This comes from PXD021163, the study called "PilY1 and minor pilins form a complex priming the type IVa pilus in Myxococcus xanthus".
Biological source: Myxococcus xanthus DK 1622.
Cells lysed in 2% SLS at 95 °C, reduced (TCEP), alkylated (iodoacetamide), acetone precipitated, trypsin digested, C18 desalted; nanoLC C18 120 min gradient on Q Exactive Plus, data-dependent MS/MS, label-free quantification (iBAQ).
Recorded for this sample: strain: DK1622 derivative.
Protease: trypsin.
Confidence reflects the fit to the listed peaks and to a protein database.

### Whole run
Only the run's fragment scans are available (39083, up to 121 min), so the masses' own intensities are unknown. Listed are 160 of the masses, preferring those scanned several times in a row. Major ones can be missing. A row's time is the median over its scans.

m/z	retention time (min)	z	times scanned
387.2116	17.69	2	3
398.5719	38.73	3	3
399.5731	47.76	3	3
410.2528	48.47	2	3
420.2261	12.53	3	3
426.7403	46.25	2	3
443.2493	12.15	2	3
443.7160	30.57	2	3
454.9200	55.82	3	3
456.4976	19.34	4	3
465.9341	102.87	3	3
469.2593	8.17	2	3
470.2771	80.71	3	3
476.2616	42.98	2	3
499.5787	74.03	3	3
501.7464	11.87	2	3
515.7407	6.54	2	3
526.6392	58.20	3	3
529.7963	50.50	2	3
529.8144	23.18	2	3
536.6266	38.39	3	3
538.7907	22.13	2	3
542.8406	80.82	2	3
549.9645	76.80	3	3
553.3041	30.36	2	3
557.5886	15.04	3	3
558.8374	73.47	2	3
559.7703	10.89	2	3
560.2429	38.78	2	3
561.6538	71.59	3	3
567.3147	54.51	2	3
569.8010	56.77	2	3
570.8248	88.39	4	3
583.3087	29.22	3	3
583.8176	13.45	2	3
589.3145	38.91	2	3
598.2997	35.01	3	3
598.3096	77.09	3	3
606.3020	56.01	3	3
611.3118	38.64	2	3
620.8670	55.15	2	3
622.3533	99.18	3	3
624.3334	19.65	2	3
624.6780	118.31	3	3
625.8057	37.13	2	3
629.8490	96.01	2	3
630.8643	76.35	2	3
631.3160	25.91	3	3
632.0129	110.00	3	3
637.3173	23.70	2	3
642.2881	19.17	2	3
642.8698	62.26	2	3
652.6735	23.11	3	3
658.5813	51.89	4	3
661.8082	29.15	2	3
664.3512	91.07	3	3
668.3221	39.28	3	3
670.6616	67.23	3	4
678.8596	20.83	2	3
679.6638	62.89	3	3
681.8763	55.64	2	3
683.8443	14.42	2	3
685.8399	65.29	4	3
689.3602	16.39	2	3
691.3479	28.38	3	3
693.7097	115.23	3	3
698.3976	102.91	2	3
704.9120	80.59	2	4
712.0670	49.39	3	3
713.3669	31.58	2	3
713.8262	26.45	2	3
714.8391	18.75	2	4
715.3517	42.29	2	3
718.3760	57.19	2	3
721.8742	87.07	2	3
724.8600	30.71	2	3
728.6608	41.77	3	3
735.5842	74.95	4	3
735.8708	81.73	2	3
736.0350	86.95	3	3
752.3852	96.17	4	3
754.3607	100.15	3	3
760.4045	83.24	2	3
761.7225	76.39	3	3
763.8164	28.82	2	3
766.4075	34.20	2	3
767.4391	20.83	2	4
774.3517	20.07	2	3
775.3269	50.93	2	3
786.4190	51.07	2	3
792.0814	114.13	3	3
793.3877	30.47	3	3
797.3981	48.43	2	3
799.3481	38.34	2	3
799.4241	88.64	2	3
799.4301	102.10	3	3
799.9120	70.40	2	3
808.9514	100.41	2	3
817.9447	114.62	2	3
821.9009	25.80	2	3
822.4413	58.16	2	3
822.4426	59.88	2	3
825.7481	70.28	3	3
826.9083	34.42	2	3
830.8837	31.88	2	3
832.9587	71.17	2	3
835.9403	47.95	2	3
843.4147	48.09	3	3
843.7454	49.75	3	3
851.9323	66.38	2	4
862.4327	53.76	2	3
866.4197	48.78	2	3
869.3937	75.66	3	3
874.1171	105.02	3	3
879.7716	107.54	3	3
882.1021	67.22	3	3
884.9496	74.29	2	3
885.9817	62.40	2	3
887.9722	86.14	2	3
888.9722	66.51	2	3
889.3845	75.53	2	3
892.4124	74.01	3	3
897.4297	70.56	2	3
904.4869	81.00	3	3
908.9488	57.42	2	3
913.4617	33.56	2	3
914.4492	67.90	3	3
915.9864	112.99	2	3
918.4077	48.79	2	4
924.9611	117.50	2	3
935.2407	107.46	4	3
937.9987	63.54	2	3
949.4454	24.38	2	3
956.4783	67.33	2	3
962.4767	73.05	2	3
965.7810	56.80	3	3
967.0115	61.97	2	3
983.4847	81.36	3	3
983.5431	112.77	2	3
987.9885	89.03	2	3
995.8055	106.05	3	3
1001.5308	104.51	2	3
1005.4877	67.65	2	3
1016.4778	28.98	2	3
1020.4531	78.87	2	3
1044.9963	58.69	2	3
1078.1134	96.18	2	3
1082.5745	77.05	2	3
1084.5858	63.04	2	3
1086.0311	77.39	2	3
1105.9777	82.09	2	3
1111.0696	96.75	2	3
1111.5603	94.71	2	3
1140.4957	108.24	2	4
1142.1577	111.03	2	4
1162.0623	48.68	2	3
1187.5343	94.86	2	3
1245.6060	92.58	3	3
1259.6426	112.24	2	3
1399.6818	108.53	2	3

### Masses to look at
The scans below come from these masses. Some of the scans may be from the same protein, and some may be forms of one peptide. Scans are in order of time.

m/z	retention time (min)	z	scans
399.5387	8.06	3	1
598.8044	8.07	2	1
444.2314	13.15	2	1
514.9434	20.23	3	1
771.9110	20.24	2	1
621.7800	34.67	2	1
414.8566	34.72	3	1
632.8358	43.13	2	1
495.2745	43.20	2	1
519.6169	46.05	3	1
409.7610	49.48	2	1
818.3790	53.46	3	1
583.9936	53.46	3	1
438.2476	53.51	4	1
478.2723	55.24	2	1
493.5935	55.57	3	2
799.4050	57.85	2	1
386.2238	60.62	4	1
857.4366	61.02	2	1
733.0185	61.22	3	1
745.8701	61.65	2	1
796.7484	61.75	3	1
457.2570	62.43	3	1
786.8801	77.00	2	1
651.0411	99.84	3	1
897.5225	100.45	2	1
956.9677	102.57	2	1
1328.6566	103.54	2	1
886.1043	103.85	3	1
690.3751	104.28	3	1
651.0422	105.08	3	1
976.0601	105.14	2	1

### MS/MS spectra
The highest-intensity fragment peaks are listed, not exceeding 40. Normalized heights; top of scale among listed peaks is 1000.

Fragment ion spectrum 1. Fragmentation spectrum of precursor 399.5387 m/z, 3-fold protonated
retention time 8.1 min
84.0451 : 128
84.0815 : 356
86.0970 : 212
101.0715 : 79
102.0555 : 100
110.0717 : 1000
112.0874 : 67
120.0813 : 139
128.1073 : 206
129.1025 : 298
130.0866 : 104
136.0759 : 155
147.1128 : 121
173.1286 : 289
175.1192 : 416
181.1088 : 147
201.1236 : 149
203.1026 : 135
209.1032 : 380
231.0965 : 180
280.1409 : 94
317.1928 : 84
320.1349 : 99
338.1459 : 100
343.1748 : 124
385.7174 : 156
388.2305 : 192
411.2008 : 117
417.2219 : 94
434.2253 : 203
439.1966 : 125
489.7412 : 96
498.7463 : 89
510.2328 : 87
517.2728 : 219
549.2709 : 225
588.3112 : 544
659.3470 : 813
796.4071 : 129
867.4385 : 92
Top candidate: VTEAHAAEAAAR
Estimated probability: 99%
Other candidates: none
Fragment matches:
110.0717: Imm-H
659.3470: y7
588.3112: y6
175.1192: y1
209.1032: internal AH
173.1286: a2
549.2709: y11²⁺
517.2728: y5
434.2253: y9²⁺
388.2305: y4
231.0965: internal TE
201.1236: b2
181.1088: internal AH-CO
203.1026: internal TE-CO
796.4071: y8
84.0451: Imm-E-H2O
439.1966: internal TEAH
338.1459: internal EAH
102.0555: Imm-E
320.1349: internal EAH-H2O
489.7412: y10-H2O²⁺
280.1409: internal AHA
867.4385: y9
498.7463: y10²⁺
317.1928: y3
112.0874: Imm-R-NH3

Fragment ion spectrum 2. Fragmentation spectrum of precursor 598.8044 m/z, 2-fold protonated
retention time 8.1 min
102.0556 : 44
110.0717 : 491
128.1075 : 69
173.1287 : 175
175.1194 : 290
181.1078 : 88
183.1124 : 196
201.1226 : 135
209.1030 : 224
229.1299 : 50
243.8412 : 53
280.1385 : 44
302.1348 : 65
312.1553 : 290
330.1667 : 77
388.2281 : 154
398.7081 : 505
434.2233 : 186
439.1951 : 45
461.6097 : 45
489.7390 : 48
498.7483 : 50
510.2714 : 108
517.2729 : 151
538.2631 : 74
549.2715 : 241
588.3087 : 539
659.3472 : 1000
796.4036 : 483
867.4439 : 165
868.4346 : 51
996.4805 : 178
The same neutral mass as scan 1, in a different charge state and at about the same time. The peaks in common include scan 1's y5, y6, y7, y8, y9, y9²⁺, y10²⁺ and y11²⁺.
Top candidate: VTEAHAAEAAAR
Estimated probability: 99%
Other candidates: none
Fragment matches:
659.3472: y7
588.3087: y6
398.7081: y8²⁺
110.0717: Imm-H
796.4036: y8
175.1194: y1
312.1553: b3-H2O
549.2715: y11²⁺
209.1030: internal AH
183.1124: b2-H2O
434.2233: y9²⁺
996.4805: y10
173.1287: a2
867.4439: y9
388.2281: y4
517.2729: y5
201.1226: b2
181.1078: internal AH-CO
330.1667: b3
538.2631: b5
302.1348: internal TEA
498.7483: y10²⁺
229.1299: y2-NH3
489.7390: y10-H2O²⁺
439.1951: internal TEAH
102.0556: Imm-E
280.1385: internal AHA

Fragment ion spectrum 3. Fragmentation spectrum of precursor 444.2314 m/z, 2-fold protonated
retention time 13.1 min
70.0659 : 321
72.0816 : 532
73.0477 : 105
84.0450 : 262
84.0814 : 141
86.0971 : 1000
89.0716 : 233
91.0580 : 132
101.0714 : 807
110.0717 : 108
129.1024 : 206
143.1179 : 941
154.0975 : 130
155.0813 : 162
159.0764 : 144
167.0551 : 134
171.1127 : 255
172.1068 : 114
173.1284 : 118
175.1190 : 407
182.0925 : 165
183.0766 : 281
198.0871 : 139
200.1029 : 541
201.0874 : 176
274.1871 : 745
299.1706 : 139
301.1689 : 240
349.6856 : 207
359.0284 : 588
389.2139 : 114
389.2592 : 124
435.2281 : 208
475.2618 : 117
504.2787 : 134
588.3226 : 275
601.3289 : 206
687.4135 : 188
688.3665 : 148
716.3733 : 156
Top candidate: QASPDLTR
Estimated probability: 99%
Other candidates: none
Fragment matches:
86.0971: Imm-L/I
101.0714: a1
200.1029: b2
175.1190: y1
70.0659: Imm-P
183.0766: b2-NH3
84.0450: Imm-Q-NH3
301.1689: y5²⁺
435.2281: precursor-H2O²⁺
601.3289: y5
182.0925: b2-H2O
688.3665: y6
159.0764: internal AS
504.2787: y4
172.1068: a2

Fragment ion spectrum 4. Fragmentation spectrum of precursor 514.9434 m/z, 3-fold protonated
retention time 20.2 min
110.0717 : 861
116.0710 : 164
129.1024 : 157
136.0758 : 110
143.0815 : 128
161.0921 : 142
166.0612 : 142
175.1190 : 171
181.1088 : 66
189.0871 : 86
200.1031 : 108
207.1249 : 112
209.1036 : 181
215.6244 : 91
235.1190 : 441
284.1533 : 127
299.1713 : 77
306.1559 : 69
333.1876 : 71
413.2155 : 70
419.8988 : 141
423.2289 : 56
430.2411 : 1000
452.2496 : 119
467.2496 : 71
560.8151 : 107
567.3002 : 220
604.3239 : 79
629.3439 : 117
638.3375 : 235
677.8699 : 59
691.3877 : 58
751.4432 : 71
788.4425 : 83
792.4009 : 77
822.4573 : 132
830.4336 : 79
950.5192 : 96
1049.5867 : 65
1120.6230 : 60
Top candidate: STPHAVQALAHPASR
Estimated probability: 99%
Other candidates: none
Fragment matches:
430.2411: y4
110.0717: Imm-H
235.1190: internal PH
638.3375: y6
567.3002: y5
209.1036: internal HA
175.1190: y1
161.0921: a2
419.8988: y12³⁺
822.4573: y8
284.1533: y5²⁺
452.2496: y13³⁺
629.3439: y12²⁺
207.1249: internal PH-CO
200.1031: internal QA
560.8151: y11²⁺
950.5192: y9
215.6244: y4²⁺
189.0871: b2
604.3239: internal PHAVQA
299.1713: internal AVQ
792.4009: b8
333.1876: y3
467.2496: y9-NH3²⁺
413.2155: y4-NH3
306.1559: internal PHA
181.1088: internal HA-CO
1049.5867: y10
1120.6230: y11
677.8699: y13²⁺

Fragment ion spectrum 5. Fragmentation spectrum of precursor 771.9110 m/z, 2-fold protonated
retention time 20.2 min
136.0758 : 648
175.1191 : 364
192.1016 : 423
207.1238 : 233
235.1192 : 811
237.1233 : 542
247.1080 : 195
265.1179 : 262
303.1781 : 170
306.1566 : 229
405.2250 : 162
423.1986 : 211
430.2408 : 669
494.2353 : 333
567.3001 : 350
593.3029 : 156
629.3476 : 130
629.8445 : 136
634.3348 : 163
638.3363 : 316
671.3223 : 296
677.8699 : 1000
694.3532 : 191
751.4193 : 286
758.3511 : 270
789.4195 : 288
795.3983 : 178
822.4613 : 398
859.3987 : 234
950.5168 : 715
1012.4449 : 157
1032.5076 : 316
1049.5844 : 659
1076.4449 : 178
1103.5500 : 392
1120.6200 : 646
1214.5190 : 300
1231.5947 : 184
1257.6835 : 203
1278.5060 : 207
The same neutral mass as scan 4, in a different charge state and at about the same time. The peaks in common include scan 4's y5, y6, y8, y9, y10, y11, y12²⁺ and y13²⁺.
Top candidate: STPHAVQALAHPASR
Estimated probability: 99%
Other candidates: none
Fragment matches:
677.8699: y13²⁺
235.1192: internal PH
950.5168: y9
430.2408: y4
1049.5844: y10
1120.6200: y11
822.4613: y8
175.1191: y1
567.3001: y5
494.2353: b5
638.3363: y6
751.4193: y7
207.1238: internal PH-CO
306.1566: internal PHA
423.1986: b4
1257.6835: y12
405.2250: internal PHAV
593.3029: b6
629.8445: y12²⁺ 13C
629.3476: y12²⁺

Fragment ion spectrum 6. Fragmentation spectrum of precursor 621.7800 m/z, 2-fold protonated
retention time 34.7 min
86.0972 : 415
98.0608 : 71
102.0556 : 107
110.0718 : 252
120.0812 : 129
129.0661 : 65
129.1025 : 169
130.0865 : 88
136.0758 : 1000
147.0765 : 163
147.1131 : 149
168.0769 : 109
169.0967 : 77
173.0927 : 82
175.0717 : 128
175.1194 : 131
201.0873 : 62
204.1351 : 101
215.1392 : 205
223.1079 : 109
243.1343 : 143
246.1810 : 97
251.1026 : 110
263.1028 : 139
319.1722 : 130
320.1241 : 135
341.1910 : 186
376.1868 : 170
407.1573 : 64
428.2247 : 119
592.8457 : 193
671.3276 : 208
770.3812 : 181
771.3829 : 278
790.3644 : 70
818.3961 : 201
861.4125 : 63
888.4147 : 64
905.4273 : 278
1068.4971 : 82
Top candidate: SSYSFGWSHGK
Estimated probability: 99%
Other candidates: none
Fragment matches:
136.0758: Imm-Y
905.4273: y8
110.0718: Imm-H
671.3276: y6
818.3961: y7
341.1910: y3
129.1025: y1-H2O
147.0765: a2
147.1131: y1
320.1241: b3-H2O
120.0812: Imm-F
175.0717: b2
428.2247: y4
251.1026: internal SY
223.1079: internal SY-CO
204.1351: y2
130.0865: y1-NH3
1068.4971: y9
407.1573: b4-H2O

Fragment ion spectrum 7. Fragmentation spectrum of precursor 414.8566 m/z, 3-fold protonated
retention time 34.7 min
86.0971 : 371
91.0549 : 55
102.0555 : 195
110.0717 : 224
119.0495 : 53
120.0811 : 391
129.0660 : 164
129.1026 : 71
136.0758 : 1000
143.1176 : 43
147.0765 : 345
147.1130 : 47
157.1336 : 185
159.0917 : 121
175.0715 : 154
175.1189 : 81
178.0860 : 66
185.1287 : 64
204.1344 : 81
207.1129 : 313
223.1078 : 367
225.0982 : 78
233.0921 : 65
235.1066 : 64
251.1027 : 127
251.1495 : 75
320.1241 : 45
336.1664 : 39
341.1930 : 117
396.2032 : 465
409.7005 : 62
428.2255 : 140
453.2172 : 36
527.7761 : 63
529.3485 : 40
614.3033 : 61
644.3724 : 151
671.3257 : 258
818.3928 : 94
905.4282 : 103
Same neutral mass as scan 6, in a different charge state and at about the same time. Shared peaks include that scan's b2, y1, y2, y3, y4, y6, y7 and y8.
Top candidate: SSYSFGWSHGK
Estimated probability: 99%
Other candidates: none
Fragment matches:
136.0758: Imm-Y
120.0811: Imm-F
223.1078: internal SY-CO
147.0765: a2
207.1129: internal SF-CO
671.3257: y6
110.0717: Imm-H
175.0715: b2
428.2255: y4
251.1027: internal SY
159.0917: Imm-W
341.1930: y3
905.4282: y8
818.3928: y7
204.1344: y2
225.0982: internal SH
129.1026: y1-H2O
233.0921: internal SY-H2O
235.1066: internal SF
409.7005: y7²⁺
614.3033: y5
147.1130: y1
320.1241: b3-H2O
336.1664: y6²⁺
453.2172: y8²⁺

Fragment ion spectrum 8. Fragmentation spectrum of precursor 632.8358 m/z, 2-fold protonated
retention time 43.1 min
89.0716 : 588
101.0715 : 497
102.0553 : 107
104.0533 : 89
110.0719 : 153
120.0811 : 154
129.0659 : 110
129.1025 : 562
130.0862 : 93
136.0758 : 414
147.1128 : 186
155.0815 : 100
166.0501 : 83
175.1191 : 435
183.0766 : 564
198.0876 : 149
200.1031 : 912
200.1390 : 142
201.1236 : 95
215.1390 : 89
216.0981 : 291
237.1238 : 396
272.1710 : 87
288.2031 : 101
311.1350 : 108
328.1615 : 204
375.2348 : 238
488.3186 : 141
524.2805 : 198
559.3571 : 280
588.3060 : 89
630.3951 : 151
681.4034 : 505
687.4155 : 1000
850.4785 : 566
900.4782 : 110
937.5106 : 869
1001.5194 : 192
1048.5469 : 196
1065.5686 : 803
Top candidate: AQQSYGAALSLR
Estimated probability: 99%
Other candidates: none
Fragment matches:
687.4155: y7
200.1031: b2
937.5106: y9
1065.5686: y10
850.4785: y8
183.0766: b2-NH3
101.0715: Imm-Q
175.1191: y1
136.0758: Imm-Y
216.0981: internal QS
559.3571: y5
375.2348: y3
328.1615: b3
524.2805: y10-H2O²⁺
1048.5469: y10-NH3
630.3951: y6
198.0876: internal QS-H2O
488.3186: y4
129.0659: internal GA
311.1350: b3-NH3
288.2031: y2
201.1236: internal LS

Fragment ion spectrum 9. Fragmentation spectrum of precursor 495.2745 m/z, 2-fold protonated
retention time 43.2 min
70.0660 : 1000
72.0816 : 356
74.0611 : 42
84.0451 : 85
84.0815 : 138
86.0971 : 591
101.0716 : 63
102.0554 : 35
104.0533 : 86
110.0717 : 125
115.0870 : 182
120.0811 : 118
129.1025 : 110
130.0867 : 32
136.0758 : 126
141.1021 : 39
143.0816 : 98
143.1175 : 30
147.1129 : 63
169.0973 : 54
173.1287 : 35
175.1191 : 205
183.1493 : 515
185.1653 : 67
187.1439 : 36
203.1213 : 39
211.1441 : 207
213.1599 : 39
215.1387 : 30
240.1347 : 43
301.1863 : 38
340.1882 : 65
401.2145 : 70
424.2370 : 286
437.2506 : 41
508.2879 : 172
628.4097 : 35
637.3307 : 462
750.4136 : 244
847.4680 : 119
Top candidate: AAPLEAYVR
Estimated probability: 99%
Other candidates: none
Fragment matches:
70.0660: Imm-P
86.0971: Imm-L/I
183.1493: internal PL-CO
637.3307: y5
72.0816: Imm-V
424.2370: y7²⁺
750.4136: y6
211.1441: internal PL
175.1191: y1
115.0870: a2
508.2879: y4
136.0758: Imm-Y
847.4680: y7
143.0816: b2
84.0451: Imm-E-H2O
340.1882: internal PLE
169.0973: internal AP
240.1347: b3
437.2506: y3
141.1021: internal AP-CO
102.0554: Imm-E

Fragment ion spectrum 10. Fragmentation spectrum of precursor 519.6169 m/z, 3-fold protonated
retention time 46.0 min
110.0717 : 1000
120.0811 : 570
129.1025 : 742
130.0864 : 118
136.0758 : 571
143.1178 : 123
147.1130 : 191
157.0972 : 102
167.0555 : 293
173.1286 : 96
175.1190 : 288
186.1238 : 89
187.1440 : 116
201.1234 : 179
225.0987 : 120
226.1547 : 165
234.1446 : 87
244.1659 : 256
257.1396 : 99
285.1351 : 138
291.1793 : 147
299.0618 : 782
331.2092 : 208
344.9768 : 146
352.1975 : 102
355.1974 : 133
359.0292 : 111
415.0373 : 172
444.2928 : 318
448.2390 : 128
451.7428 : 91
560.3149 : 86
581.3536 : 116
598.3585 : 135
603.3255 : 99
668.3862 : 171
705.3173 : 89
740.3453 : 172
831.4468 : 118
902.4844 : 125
Top candidate: LTHFGVAYSHLVGR
Estimated probability: 99%
Other candidates: none
Fragment matches:
110.0717: Imm-H
129.1025: internal GV-CO
136.0758: Imm-Y
120.0811: Imm-F
444.2928: y4
175.1190: y1
331.2092: y3
668.3862: y6
291.1793: y5²⁺
285.1351: internal HF
448.2390: y12³⁺
902.4844: y8
225.0987: internal SH
831.4468: y7
187.1440: a2
581.3536: y5
157.0972: internal GV
352.1975: b3
257.1396: internal HF-CO
603.3255: y11²⁺
451.7428: y8²⁺

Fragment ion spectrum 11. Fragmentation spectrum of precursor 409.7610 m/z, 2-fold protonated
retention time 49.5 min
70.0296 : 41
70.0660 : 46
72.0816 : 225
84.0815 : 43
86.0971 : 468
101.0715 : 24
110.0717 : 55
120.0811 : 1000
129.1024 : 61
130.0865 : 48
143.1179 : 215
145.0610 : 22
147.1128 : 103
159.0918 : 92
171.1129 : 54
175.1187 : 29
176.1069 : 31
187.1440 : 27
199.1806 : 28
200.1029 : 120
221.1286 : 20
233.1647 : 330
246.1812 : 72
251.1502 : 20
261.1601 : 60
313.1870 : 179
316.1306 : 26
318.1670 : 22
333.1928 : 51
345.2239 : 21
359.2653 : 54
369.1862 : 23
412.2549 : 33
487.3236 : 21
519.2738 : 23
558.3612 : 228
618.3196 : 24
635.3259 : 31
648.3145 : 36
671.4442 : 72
Top candidate: FLAQLVK
Estimated probability: 99%
Other candidates: none
Fragment matches:
120.0811: Imm-F
86.0971: Imm-L/I
233.1647: a2
558.3612: y5
72.0816: Imm-V
313.1870: internal LAQ
200.1029: internal AQ
147.1128: y1
246.1812: y2
671.4442: y6
129.1024: y1-H2O
261.1601: b2
359.2653: y3
130.0865: y1-NH3
84.0815: Imm-K-NH3
412.2549: internal AQLV
101.0715: Imm-Q
487.3236: y4

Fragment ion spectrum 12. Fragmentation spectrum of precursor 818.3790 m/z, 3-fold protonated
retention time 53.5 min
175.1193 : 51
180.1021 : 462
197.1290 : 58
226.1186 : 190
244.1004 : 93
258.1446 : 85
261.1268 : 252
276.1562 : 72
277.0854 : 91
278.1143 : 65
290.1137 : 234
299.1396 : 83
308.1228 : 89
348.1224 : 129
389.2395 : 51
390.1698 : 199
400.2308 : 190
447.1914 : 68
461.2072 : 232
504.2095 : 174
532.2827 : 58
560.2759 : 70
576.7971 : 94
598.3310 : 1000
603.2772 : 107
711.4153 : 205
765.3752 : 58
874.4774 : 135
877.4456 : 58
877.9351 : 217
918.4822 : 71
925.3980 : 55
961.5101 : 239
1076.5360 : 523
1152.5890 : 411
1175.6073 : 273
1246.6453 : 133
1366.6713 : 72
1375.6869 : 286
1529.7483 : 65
Top candidate: GSYYNNPQYDVPHTDAELIEK
Estimated probability: 90%
Other candidates: none
Fragment matches:
1152.5890: y10
290.1137: b3-H2O
877.9351: y15²⁺
504.2095: internal PQYD
603.2772: internal PQYDV
576.7971: y10²⁺
308.1228: b3
258.1446: y2-H2O
1366.6713: y12
276.1562: y2
918.4822: y8
1529.7483: y13
765.3752: y13²⁺
389.2395: y3
Probably co-isolated: LM(+15.99)EAVDSYIPTPQR (2+), giving y1 175.1193, b2 261.1268, b3 390.1698, y3 400.2308, b4 461.2072, b5 560.2759, y5 598.3310, y6 711.4153, y7 874.4774, b8 925.3980, y8 961.5101, y9 1076.5360, y10 1175.6073, y11 1246.6453, y12 1375.6869

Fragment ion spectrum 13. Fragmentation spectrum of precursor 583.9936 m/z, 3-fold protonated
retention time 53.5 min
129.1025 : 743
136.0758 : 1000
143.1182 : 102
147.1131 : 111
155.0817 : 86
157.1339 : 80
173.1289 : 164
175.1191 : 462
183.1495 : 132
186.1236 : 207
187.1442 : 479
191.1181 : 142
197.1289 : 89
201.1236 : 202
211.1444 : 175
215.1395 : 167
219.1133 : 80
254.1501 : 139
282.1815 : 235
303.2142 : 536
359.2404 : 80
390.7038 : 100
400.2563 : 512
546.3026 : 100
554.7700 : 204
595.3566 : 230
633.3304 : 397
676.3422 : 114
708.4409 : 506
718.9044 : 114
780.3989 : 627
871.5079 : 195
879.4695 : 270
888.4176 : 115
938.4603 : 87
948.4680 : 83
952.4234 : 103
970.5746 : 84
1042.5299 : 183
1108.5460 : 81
Top candidate: AGGKPLALYVFSQDKR
Estimated probability: 99%
Other candidates: none
Fragment matches:
136.0758: Imm-Y
780.3989: y6
303.2142: y2
708.4409: b8
175.1191: y1
633.3304: y5
879.4695: y7
282.1815: internal PLA
595.3566: b7
186.1236: internal GK
871.5079: b9
1042.5299: y8
211.1444: internal PL
254.1501: b6-NH3²⁺
183.1495: internal PL-CO
718.9044: y12²⁺
390.7038: y6²⁺
546.3026: y4
970.5746: b10

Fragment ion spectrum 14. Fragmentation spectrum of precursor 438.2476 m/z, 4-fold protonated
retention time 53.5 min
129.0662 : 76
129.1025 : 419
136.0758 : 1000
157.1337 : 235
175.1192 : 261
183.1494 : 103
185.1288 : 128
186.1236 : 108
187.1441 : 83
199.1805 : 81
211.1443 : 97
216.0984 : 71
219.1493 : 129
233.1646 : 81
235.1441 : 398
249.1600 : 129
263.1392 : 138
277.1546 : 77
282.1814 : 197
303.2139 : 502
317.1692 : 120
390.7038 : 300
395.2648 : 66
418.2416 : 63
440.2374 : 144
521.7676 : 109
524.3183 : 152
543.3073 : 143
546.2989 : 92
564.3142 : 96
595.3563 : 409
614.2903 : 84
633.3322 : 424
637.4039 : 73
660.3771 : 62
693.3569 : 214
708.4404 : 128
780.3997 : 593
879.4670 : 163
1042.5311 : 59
The same neutral mass as scan 13, in a different charge state and at about the same time. Shared peaks include scan 13's y1, y2, y4, y5, y6, y6²⁺, y7 and y8.
Top candidate: AGGKPLALYVFSQDKR
Estimated probability: 99%
Other candidates: none
Fragment matches:
136.0758: Imm-Y
780.3997: y6
303.2139: y2
633.3322: y5
595.3563: b7
235.1441: internal YV-CO
390.7038: y6²⁺
175.1192: y1
157.1337: internal LA-CO
282.1814: internal PLA
879.4670: y7
524.3183: b6
440.2374: y7²⁺
263.1392: internal YV
249.1600: internal LY-CO
708.4404: b8
185.1288: internal LA
317.1692: y5²⁺
521.7676: y8²⁺
186.1236: internal GK
183.1494: internal PL-CO
211.1443: internal PL
546.2989: y4
277.1546: internal LY
129.0662: b2
216.0984: internal SQ
395.2648: internal PLAL
418.2416: y3
1042.5311: y8

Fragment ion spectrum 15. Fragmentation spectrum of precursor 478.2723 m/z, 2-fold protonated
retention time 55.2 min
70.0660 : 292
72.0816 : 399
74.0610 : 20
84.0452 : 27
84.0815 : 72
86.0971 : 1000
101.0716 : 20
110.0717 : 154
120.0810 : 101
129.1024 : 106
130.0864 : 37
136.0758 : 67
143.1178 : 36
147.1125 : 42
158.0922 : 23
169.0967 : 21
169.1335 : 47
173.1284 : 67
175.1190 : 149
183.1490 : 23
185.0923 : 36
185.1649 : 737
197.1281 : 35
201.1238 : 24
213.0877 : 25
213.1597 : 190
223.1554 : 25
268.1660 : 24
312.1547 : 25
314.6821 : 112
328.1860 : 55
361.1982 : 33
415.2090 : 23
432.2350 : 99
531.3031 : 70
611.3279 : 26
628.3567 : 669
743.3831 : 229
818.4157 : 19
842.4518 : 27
Top candidate: LVDPVAWR
Estimated probability: 99%
Other candidates: none
Fragment matches:
86.0971: Imm-L/I
185.1649: a2
628.3567: y5
72.0816: Imm-V
70.0660: Imm-P
743.3831: y6
213.1597: b2
175.1190: y1
314.6821: y5²⁺
432.2350: y3
531.3031: y4
328.1860: b3
169.1335: internal PV-CO
185.0923: internal DP-CO
197.1281: internal PV
361.1982: y2
842.4518: y7
611.3279: y5-NH3
312.1547: internal VDP
213.0877: internal DP
268.1660: internal PVA
415.2090: y3-NH3
158.0922: y1-NH3

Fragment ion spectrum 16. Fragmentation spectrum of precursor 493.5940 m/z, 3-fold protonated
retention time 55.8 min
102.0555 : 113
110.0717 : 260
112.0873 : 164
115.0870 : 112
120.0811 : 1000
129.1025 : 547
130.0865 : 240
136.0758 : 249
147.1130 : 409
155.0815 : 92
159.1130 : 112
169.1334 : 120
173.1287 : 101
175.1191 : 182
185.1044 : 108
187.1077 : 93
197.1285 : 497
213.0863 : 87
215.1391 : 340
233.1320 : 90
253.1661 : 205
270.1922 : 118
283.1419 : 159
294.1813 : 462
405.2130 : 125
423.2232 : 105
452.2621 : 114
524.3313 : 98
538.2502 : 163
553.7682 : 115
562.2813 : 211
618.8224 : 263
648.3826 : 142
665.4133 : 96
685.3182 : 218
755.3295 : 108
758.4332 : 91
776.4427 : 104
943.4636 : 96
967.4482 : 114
Top candidate: ELLRPGQFDEFK
Estimated probability: 99%
Other candidates: none
Fragment matches:
120.0811: Imm-F
129.1025: y1-H2O
294.1813: y2
147.1130: y1
215.1391: a2
618.8224: y10²⁺
130.0865: y1-NH3
685.3182: y5
562.2813: y9²⁺
112.0873: Imm-R-NH3
538.2502: y4
283.1419: internal PGQ
648.3826: b6-H2O
405.2130: y3-H2O
270.1922: internal LR
553.7682: y9-NH3²⁺
967.4482: y8
102.0555: a1
423.2232: y3
776.4427: b7-H2O
155.0815: internal PG

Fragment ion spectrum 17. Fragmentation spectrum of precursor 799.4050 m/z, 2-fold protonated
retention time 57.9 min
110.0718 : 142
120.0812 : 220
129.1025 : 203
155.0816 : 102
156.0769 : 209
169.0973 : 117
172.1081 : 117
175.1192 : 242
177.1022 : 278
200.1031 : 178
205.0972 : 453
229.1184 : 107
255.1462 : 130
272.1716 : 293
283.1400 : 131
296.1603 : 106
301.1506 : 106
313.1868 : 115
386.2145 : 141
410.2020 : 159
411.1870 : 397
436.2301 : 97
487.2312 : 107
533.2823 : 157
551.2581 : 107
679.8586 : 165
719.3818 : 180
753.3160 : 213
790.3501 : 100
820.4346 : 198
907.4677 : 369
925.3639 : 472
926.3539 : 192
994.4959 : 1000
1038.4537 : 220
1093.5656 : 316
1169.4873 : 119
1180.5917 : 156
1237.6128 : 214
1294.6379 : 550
Top candidate: GFVGGSVSSTSVFNPR
Estimated probability: 99%
Other candidates: none
Fragment matches:
994.4959: y9
1294.6379: y13
205.0972: b2
907.4677: y8
1093.5656: y10
272.1716: y2
177.1022: a2
175.1192: y1
120.0812: Imm-F
1237.6128: y12
820.4346: y7
719.3818: y6
533.2823: y4
1180.5917: y11
386.2145: y3
255.1462: y2-NH3
487.2312: b6-H2O
301.1506: internal VGGS
Probably co-isolated: QALDMLGDSDDFNR (2+), giving b2 200.1031, b3 313.1868, y3 436.2301, y4 551.2581, y6 753.3160, y8 925.3639, y9 1038.4537, y10 1169.4873

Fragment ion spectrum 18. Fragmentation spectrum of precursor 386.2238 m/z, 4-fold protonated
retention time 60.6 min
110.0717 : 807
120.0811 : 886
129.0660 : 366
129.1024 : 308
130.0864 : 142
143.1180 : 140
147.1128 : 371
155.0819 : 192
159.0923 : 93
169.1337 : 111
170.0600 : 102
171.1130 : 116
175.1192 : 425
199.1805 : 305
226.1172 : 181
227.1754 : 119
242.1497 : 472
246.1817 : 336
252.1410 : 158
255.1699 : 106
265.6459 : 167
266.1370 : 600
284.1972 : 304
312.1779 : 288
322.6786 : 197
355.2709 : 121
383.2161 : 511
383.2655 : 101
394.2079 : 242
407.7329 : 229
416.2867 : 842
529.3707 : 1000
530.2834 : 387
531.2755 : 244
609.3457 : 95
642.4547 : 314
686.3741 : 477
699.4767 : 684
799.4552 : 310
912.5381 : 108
Top candidate: VPGAPAHLLGVFAHR
Estimated probability: 99%
Other candidates: none
Fragment matches:
120.0811: Imm-F
110.0717: Imm-H
383.2161: y3
686.3741: y6
175.1192: y1
530.2834: y4
799.4552: y7
284.1972: internal LLG
312.1779: y2
394.2079: internal PGAPA
226.1172: internal PGA
265.6459: y4²⁺
169.1337: a2
912.5381: y8
383.2655: internal LLGV
609.3457: y11²⁺
Probably co-isolated: AGLLGLVK (2+), giving b2 129.0660, y1 147.1128, b3 242.1497, y2 246.1817, y4 416.2867, y5 529.3707, y6 642.4547, y7 699.4767

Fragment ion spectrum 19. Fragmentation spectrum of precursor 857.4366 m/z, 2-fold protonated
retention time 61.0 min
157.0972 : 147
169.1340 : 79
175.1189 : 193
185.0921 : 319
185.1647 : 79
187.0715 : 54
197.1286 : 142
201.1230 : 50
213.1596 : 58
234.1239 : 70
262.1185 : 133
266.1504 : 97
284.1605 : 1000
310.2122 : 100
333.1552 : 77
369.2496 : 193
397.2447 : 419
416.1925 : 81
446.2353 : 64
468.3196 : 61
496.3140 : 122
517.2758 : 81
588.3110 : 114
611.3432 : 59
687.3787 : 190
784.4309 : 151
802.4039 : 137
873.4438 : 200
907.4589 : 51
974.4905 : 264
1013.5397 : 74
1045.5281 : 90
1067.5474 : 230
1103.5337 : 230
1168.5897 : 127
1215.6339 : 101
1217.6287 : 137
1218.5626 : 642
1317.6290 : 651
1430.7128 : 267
Top candidate: SPVIVDETADVAAAAER
Estimated probability: 99%
Other candidates: none
Fragment matches:
284.1605: b3
1317.6290: y13
1218.5626: y12
397.2447: b4
185.0921: b2
1430.7128: y14
974.4905: y10
1103.5337: y11
873.4438: y9
175.1189: y1
369.2496: a4
687.3787: y7
157.0972: a2
197.1286: internal PV
802.4039: y8
496.3140: b5
588.3110: y6
310.2122: internal PVI
266.1504: b3-H2O
517.2758: y5
185.1647: internal VI-CO
169.1340: internal PV-CO
446.2353: y4
468.3196: a5
611.3432: b6
213.1596: internal VI
187.0715: internal AD
Probably co-isolated: NFATITPADGPVQIDR (2+), giving b2 262.1185, b3 333.1552, y7 784.4309, y10 1067.5474, y11 1168.5897

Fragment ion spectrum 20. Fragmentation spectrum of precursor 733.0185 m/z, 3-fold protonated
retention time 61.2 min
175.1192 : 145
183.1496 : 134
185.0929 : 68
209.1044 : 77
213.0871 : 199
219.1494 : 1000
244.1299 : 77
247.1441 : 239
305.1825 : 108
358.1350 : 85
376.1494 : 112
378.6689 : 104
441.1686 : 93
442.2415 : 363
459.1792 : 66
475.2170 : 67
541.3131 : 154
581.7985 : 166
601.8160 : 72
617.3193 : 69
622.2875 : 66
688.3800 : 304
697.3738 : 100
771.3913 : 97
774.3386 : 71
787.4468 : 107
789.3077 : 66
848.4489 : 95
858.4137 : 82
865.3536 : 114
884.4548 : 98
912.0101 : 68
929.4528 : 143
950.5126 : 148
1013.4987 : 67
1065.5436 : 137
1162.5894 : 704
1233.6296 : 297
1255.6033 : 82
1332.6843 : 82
Top candidate: FVN(+0.98)GGQTC(+57.02)VAPDYVFVHASK
Estimated probability: 90%
Other candidates: none
Fragment matches:
219.1494: a2
1162.5894: y10
442.2415: y4
688.3800: y6
1233.6296: y11
247.1441: b2
213.0871: internal PD
581.7985: y10²⁺
541.3131: y5
950.5126: y8
1065.5436: y9
865.3536: b8
376.1494: internal PDY
305.1825: y3
787.4468: y7
358.1350: internal N(+0.98)GGQ
1332.6843: y12
209.1044: internal HA
617.3193: y11²⁺
185.0929: internal PD-CO
475.2170: internal PDYV
622.2875: internal PDYVF

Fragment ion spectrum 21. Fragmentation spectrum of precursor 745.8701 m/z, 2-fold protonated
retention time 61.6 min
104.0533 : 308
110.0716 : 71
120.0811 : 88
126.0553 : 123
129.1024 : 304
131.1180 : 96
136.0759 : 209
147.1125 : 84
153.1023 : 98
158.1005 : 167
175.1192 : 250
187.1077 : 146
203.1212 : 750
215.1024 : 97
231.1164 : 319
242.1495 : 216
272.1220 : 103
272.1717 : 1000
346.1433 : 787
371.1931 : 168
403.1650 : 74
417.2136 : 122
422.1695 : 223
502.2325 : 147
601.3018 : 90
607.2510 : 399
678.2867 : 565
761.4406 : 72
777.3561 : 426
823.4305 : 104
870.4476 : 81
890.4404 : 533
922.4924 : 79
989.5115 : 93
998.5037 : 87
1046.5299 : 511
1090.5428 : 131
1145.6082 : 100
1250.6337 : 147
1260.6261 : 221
Top candidate: MVDVGVLVAGQC(+57.02)DK
Estimated probability: 99%
Other candidates: none
Fragment matches:
346.1433: b3
203.1212: a2
678.2867: y6
890.4404: y8
1046.5299: y10
777.3561: y7
607.2510: y5
231.1164: b2
104.0533: Imm-M
129.1024: y1-H2O
422.1695: y3
1260.6261: y12
371.1931: internal VDVG
502.2325: b5
187.1077: internal VD-CO
272.1220: internal DVG
1145.6082: y11
215.1024: internal VD
989.5115: y9
601.3018: b6
147.1125: y1

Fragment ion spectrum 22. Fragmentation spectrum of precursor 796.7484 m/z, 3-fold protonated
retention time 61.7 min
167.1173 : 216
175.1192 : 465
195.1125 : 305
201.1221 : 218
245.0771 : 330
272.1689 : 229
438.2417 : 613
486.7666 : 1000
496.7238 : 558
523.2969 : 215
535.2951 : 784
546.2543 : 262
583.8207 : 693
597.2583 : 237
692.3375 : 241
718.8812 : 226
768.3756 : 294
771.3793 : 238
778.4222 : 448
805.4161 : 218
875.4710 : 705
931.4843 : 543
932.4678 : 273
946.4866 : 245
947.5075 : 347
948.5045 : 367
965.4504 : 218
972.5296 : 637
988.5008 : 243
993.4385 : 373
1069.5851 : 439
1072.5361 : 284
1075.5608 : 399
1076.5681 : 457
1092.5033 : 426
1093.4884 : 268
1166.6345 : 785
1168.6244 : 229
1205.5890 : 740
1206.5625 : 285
Top candidate: QPGPYAGMAHVLPPPPPGTPPPGR
Estimated probability: 90%
Other candidates: none
Fragment matches:
486.7666: y10²⁺
1166.6345: y12
535.2951: y11²⁺
1205.5890: b12-NH3
875.4710: y9
583.8207: y12²⁺
972.5296: y10
438.2417: y9²⁺
496.7238: b10-H2O²⁺
175.1192: y1
778.4222: y8
1069.5851: y11
1092.5033: b11-NH3
195.1125: internal PP
546.2543: b11-H2O²⁺
167.1173: internal PP-CO
523.2969: y5

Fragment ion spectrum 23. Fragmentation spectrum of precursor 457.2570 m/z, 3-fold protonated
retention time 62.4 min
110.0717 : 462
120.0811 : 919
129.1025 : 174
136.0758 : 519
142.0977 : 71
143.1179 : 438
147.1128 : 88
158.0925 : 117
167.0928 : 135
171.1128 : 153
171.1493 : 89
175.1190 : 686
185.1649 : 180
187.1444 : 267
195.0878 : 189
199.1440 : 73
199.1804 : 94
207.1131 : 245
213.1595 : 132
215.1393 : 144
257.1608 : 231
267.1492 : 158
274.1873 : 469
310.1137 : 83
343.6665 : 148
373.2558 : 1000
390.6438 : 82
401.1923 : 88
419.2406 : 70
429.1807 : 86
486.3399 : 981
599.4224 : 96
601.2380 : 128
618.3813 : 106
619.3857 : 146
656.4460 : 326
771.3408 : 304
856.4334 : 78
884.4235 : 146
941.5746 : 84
Top candidate: AYGHDGIGLLVVR
Estimated probability: 99%
Other candidates: none
Fragment matches:
373.2558: y3
486.3399: y4
175.1190: y1
136.0758: Imm-Y
274.1873: y2
110.0717: Imm-H
143.1179: internal GI-CO
656.4460: y6
771.3408: b8
207.1131: a2
257.1608: y2-NH3
195.0878: internal GH
185.1649: internal LV-CO
171.1128: internal GI
884.4235: b9
167.0928: internal GH-CO
213.1595: internal LV
601.2380: b6
158.0925: y1-NH3
599.4224: y5
171.1493: internal VV-CO
941.5746: y9
310.1137: internal GHD
856.4334: a9
199.1440: internal VV

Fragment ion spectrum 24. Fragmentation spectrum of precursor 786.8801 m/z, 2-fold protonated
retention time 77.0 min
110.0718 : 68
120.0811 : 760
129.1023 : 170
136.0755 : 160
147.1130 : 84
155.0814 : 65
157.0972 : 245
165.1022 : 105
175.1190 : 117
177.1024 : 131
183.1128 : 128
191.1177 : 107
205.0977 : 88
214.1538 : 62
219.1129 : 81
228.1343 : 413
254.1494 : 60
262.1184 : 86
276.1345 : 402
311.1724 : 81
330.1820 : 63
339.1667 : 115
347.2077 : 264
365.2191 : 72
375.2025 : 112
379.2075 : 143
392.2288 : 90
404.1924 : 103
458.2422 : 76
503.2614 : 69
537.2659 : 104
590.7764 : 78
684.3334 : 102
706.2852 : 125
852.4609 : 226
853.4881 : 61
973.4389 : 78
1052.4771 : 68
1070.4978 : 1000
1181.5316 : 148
Top candidate: VGAFQPGMTFGDFAK
Estimated probability: 99%
Other candidates: none
Fragment matches:
1070.4978: y10
120.0811: Imm-F
228.1343: b3
276.1345: internal FQ
347.2077: y3-H2O
157.0972: b2
129.1023: a2
1181.5316: y11-NH3
177.1024: internal FG-CO
375.2025: b4
191.1177: internal AF-CO
537.2659: y5
404.1924: internal GAFQ
684.3334: y6
205.0977: internal FG
147.1130: y1
219.1129: internal AF
590.7764: y11-H2O²⁺
973.4389: y9
365.2191: y3
503.2614: b5
155.0814: internal PG

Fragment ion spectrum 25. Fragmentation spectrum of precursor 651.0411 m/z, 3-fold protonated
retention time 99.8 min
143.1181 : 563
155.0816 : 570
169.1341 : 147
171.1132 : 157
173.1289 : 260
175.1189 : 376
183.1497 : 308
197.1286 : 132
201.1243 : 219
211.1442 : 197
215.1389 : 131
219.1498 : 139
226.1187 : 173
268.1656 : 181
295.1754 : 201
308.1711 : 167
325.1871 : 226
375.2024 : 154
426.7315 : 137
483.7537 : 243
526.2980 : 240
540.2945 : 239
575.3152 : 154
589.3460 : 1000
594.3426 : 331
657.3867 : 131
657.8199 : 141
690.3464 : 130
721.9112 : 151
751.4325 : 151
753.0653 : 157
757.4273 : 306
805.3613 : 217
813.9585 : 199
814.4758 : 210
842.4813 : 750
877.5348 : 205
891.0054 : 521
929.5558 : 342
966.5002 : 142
Top candidate: GIPGLAELRDNLLPLGFR
Estimated probability: 99%
Other candidates: none
Fragment matches:
589.3460: y5
842.4813: y15²⁺
155.0816: internal PG
143.1181: a2
891.0054: y16²⁺
175.1189: y1
929.5558: y8
594.3426: y16³⁺
183.1497: internal IP-CO
757.4273: y13²⁺
325.1871: b4
295.1754: y5²⁺
211.1442: internal IP
268.1656: b3
171.1132: b2
751.4325: b8
721.9112: y12²⁺
657.3867: y11²⁺

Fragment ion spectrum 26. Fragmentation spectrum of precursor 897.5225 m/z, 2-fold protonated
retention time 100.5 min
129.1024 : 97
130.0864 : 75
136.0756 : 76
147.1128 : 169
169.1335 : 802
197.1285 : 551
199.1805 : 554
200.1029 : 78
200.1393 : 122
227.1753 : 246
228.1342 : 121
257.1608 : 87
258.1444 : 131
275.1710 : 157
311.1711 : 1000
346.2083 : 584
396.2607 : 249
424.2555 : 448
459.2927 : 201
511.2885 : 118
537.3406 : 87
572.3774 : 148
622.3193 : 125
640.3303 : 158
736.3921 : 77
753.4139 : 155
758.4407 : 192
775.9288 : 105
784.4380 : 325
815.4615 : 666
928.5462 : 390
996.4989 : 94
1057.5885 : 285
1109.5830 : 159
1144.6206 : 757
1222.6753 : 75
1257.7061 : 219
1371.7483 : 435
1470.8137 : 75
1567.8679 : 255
Top candidate: IIPVNLSELGGELIAQK
Estimated probability: 99%
Other candidates: none
Fragment matches:
311.1711: internal PVN
169.1335: internal PV-CO
1144.6206: y11
815.4615: y8
346.2083: y3
199.1805: a2
197.1285: internal PV
424.2555: internal IPVN
1371.7483: y13
928.5462: y9
784.4380: y15²⁺
1057.5885: y10
1567.8679: y15
227.1753: b2
1257.7061: y12
459.2927: y4
758.4407: y7
147.1128: y1
640.3303: internal PVNLSE
275.1710: y2
572.3774: y5
258.1444: y2-NH3
200.1393: internal NL-CO
228.1342: internal NL
511.2885: internal PVNLS
775.9288: y15-NH3²⁺
129.1024: y1-H2O
537.3406: b5
257.1608: y2-H2O
200.1029: internal AQ
1470.8137: y14
1222.6753: b12
130.0864: y1-NH3

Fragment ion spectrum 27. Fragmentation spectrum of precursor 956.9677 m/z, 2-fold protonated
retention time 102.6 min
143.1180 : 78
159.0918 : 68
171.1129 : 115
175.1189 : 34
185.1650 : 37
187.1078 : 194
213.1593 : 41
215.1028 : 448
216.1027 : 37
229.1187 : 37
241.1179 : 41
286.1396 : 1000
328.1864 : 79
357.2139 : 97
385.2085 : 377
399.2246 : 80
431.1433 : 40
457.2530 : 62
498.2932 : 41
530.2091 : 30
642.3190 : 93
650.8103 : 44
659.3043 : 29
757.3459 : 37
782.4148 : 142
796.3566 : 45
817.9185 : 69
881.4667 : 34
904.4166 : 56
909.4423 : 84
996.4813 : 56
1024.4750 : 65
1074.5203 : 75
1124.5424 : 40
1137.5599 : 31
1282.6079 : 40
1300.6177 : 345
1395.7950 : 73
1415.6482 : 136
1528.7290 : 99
Top candidate: DVAVIDPEGLFDHLSQGT
Estimated probability: 99%
Other candidates: none
Fragment matches:
286.1396: b3
215.1028: b2
385.2085: b4
1300.6177: y12
187.1078: a2
1415.6482: y13
171.1129: internal VA
1528.7290: y14
357.2139: a4
642.3190: y6
399.2246: internal AVID
328.1864: internal VID
143.1180: internal VA-CO
1074.5203: y10
904.4166: y8
650.8103: y12²⁺
213.1593: internal VI
498.2932: b5
1282.6079: y12-H2O
185.1650: internal VI-CO
229.1187: internal ID
757.3459: y7
659.3043: internal PEGLFD

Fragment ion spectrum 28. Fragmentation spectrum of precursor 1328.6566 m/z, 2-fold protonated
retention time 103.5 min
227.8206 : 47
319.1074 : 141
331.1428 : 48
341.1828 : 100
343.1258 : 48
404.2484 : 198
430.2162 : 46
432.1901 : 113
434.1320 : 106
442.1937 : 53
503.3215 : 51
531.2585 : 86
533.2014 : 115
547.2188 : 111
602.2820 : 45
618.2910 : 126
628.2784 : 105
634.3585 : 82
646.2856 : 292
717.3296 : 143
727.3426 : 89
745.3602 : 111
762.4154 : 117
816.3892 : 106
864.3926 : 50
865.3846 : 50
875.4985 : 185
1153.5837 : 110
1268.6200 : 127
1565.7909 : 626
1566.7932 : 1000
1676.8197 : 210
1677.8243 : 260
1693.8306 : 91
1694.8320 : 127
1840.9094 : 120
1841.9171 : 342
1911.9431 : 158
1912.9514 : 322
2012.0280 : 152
Top candidate: VDTGC(+57.02)IVAFQPTVDYDIQMVSGIK
Estimated probability: 99%
Other candidates: none
Fragment matches:
1566.7932: y14 13C
1565.7909: y14
1912.9514: y17 13C
646.2856: b6
1677.8243: y15-NH3 13C
1676.8197: y15-NH3
404.2484: y4
875.4985: y8
1911.9431: y17
319.1074: internal TGC(+57.02)
1268.6200: y11
1694.8320: y15 13C
618.2910: a6
1840.9094: y16
762.4154: y7
533.2014: b5
432.1901: internal TGC(+57.02)I
745.3602: b7
1153.5837: y10
816.3892: b8
434.1320: internal DTGC(+57.02)
628.2784: b6-H2O
1693.8306: y15
727.3426: b7-H2O
634.3585: y6
503.3215: y5
331.1428: internal GC(+57.02)I

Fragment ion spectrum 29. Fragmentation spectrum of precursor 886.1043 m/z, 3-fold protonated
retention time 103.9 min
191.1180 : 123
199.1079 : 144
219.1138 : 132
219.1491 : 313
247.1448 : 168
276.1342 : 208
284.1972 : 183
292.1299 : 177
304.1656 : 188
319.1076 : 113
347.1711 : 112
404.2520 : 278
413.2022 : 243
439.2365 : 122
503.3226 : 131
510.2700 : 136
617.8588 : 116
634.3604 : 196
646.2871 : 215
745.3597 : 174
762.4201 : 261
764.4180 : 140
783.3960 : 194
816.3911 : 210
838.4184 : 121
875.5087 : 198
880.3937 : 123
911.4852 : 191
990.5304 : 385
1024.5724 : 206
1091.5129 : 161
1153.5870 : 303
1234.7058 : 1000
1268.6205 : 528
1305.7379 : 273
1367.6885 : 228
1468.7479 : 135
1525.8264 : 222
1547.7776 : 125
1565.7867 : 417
Same neutral mass as scan 28, in a different charge state and at about the same time. Shared peaks include scan 28's y4, y5, y6, y7, y8, y10, y11 and y14.
Top candidate: VDTGC(+57.02)IVAFQPTVDYDIQMVSGIK
Estimated probability: 99%
Other candidates: none
Fragment matches:
1268.6205: y11
1565.7867: y14
990.5304: y9
1153.5870: y10
404.2520: y4
762.4201: y7
413.2022: internal PTVD
1367.6885: y12
646.2871: b6
816.3911: b8
276.1342: internal FQ
875.5087: y8
634.3604: y6
783.3960: y14²⁺
284.1972: internal IVA
745.3597: b7
1091.5129: b10
199.1079: internal PT
1468.7479: y13
219.1138: internal AF
503.3226: y5
1547.7776: y14-H2O
191.1180: internal AF-CO
838.4184: y15-H2O²⁺
319.1076: internal TGC(+57.02)
347.1711: internal AFQ

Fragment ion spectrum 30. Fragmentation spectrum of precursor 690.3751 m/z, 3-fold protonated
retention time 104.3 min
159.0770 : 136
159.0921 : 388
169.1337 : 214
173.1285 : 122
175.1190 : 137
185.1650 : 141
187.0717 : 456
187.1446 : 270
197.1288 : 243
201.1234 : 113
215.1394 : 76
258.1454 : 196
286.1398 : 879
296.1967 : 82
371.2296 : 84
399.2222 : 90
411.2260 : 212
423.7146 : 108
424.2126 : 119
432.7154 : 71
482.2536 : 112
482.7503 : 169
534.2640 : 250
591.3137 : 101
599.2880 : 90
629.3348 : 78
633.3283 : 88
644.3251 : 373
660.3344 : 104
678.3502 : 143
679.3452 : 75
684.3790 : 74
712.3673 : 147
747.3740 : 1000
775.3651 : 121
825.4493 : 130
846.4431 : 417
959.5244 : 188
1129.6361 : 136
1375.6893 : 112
Top candidate: GEVIPVVDMGLLVGGVSQGSR
Estimated probability: 99%
Other candidates: none
Fragment matches:
747.3740: y8
286.1398: b3
187.0717: b2
846.4431: y9
534.2640: y5
197.1288: internal PV
169.1337: internal PV-CO
411.2260: internal PVVD
258.1454: a3
959.5244: y10
175.1190: y1
1129.6361: y12
159.0770: a2
1375.6893: y14
399.2222: b4
599.2880: internal PVVDMG
633.3283: y6
371.2296: a4
296.1967: internal PVV
679.3452: y14-H2O²⁺

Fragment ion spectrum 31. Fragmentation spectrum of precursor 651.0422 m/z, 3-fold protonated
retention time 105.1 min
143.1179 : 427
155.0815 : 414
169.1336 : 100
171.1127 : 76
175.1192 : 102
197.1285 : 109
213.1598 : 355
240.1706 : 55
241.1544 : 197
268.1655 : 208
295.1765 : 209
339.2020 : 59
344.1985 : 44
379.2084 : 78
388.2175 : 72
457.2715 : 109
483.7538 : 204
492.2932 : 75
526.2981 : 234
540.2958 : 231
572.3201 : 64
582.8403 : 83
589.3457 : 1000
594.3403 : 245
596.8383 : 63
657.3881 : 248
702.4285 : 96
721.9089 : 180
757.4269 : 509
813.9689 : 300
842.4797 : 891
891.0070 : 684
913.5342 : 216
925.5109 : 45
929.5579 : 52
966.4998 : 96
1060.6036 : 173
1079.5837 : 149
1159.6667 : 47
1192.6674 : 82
Same precursor as scan 25, but 5 min later. Shared peaks include scan 25's y5²⁺, y8, y11²⁺, y12²⁺, y13²⁺, y15²⁺, y16²⁺ and y16³⁺.
Top candidate: GIPGLAELRDNLLPLGFR
Estimated probability: 99%
Other candidates: none
Fragment matches:
589.3457: y5
842.4797: y15²⁺
891.0070: y16²⁺
757.4269: y13²⁺
143.1179: a2
155.0815: internal PG
813.9689: y14²⁺
657.3881: y11²⁺
594.3403: y16³⁺
295.1765: y5²⁺
268.1655: b3
721.9089: y12²⁺
175.1192: y1
702.4285: y6
379.2084: y3
171.1127: b2
492.2932: y4
572.3201: y5-NH3
339.2020: internal PGLA
240.1706: a3
929.5579: y8

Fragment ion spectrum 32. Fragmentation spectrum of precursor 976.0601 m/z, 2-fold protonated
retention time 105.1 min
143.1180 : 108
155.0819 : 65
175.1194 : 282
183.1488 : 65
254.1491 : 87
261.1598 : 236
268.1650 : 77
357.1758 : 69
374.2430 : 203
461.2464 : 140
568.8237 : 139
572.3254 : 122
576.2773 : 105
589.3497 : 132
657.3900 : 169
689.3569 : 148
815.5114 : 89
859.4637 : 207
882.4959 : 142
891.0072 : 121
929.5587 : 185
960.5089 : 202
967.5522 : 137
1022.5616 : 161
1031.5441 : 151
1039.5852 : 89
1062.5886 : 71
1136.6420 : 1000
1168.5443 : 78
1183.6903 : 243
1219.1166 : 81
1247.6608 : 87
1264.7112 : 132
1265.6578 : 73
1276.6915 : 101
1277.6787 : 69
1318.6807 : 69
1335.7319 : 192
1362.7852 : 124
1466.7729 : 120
Same neutral mass as scan 31, at another charge and at about the same time. The peaks in common include scan 31's b3, y1, y5, y8, y11²⁺ and y16²⁺.
Top candidate: GIPGLAELRDNLLPLGFR
Estimated probability: 90%
Other candidates: none
Fragment matches:
175.1194: y1
929.5587: y8
657.3900: y11²⁺
1022.5616: b10
882.4959: y16-NH3²⁺
967.5522: precursor-NH3²⁺
589.3497: y5
1362.7852: b13
572.3254: y5-NH3
891.0072: y16²⁺
143.1180: a2
815.5114: y7
268.1650: b3

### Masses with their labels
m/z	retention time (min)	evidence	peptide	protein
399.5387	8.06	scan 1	VTEAHAAEAAAR	Lipoprotein (Q1CVW4)
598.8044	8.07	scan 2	VTEAHAAEAAAR	Lipoprotein (Q1CVW4)
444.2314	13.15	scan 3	QASPDLTR	Aldehyde dehydrogenase (Q1DEM9)
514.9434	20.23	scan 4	STPHAVQALAHPASR	Non-haem dioxygenase N-terminal domain-containing protein (Q1CW03)
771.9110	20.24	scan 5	STPHAVQALAHPASR	Non-haem dioxygenase N-terminal domain-containing protein (Q1CW03)
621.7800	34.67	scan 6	SSYSFGWSHGK	Non-haem dioxygenase N-terminal domain-containing protein (Q1CW03)
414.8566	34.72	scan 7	SSYSFGWSHGK	Non-haem dioxygenase N-terminal domain-containing protein (Q1CW03)
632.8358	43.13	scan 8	AQQSYGAALSLR	TPR domain protein (Q1CZI6)
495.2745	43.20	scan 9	AAPLEAYVR	TPR domain protein (Q1CZI6)
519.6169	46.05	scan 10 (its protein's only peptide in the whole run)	LTHFGVAYSHLVGR	Serine/threonine kinase family protein (Q1D479) (rests on one peptide)
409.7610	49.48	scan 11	FLAQLVK	Aldehyde dehydrogenase (Q1DEM9)
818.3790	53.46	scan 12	GSYYNNPQYDVPHTDAELIEK	Non-haem dioxygenase N-terminal domain-containing protein (Q1CW03)
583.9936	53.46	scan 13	AGGKPLALYVFSQDKR	Aldehyde dehydrogenase (Q1DEM9)
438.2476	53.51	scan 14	AGGKPLALYVFSQDKR	Aldehyde dehydrogenase (Q1DEM9)
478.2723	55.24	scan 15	LVDPVAWR	Aldehyde dehydrogenase (Q1DEM9)
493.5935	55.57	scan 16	ELLRPGQFDEFK	Non-haem dioxygenase N-terminal domain-containing protein (Q1CW03)
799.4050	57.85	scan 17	GFVGGSVSSTSVFNPR	Lipoprotein (Q1CVW4)
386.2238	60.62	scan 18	VPGAPAHLLGVFAHR	Chemotaxis coupling protein CheW (Q1D219)
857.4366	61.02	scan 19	SPVIVDETADVAAAAER	Aldehyde dehydrogenase (Q1DEM9)
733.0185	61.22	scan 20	FVN(+0.98)GGQTC(+57.02)VAPDYVFVHASK	Aldehyde dehydrogenase (Q1DEM9)
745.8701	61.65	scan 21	MVDVGVLVAGQC(+57.02)DK	Non-haem dioxygenase N-terminal domain-containing protein (Q1CW03)
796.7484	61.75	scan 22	QPGPYAGMAHVLPPPPPGTPPPGR	TPR domain protein (Q1CZI6)
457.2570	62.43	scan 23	AYGHDGIGLLVVR	Non-haem dioxygenase N-terminal domain-containing protein (Q1CW03)
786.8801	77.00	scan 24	VGAFQPGMTFGDFAK	Non-haem dioxygenase N-terminal domain-containing protein (Q1CW03)
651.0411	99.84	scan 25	GIPGLAELRDNLLPLGFR	Non-haem dioxygenase N-terminal domain-containing protein (Q1CW03)
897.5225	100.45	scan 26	IIPVNLSELGGELIAQK	TIGR00266 family protein (Q1DF90)
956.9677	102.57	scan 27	DVAVIDPEGLFDHLSQGT	Chemotaxis coupling protein CheW (Q1D219)
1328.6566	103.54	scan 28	VDTGC(+57.02)IVAFQPTVDYDIQMVSGIK	TIGR00266 family protein (Q1DF90)
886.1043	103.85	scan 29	VDTGC(+57.02)IVAFQPTVDYDIQMVSGIK	TIGR00266 family protein (Q1DF90)
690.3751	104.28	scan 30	GEVIPVVDMGLLVGGVSQGSR	Chemotaxis coupling protein CheW (Q1D219)
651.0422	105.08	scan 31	GIPGLAELRDNLLPLGFR	Non-haem dioxygenase N-terminal domain-containing protein (Q1CW03)
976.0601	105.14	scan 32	GIPGLAELRDNLLPLGFR	Non-haem dioxygenase N-terminal domain-containing protein (Q1CW03)

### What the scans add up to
- Scans 1, 2 and 17: 2 peptides of Lipoprotein (MXAN_7351, Q1CVW4). These scans cover residues 146-161 and 188-199 of its 202 residues.
- Scans 3, 11, 13, 14, 15, 19 and 20: 6 peptides of Aldehyde dehydrogenase (MXAN_0626, Q1DEM9). These scans cover residues 164-170, 230-246, 252-271, 295-310 and 380-395 of its 483 residues.
- Scans 4, 5, 6, 7, 12, 16, 21, 23, 24, 25, 31 and 32: 8 peptides of Non-haem dioxygenase N-terminal domain-containing protein (MXAN_7307, Q1CW03). These scans cover residues 129-159, 176-219, 248-261, 388-402 and 434-448 of its 459 residues.
- Scans 8, 9 and 22: 3 peptides of TPR domain protein (MXAN_6052, Q1CZI6). These scans cover residues 231-242, 247-255 and 454-477 of its 485 residues.
- Scans 18, 27 and 30: 3 peptides of Chemotaxis coupling protein CheW (MXAN_5151, Q1D219). These scans cover residues 42-77 and 128-145 of its 145 residues.
- Scans 26, 28 and 29: 2 peptides of TIGR00266 family protein (MXAN_0412, Q1DF90). These scans cover residues 102-118 and 180-203 of its 265 residues.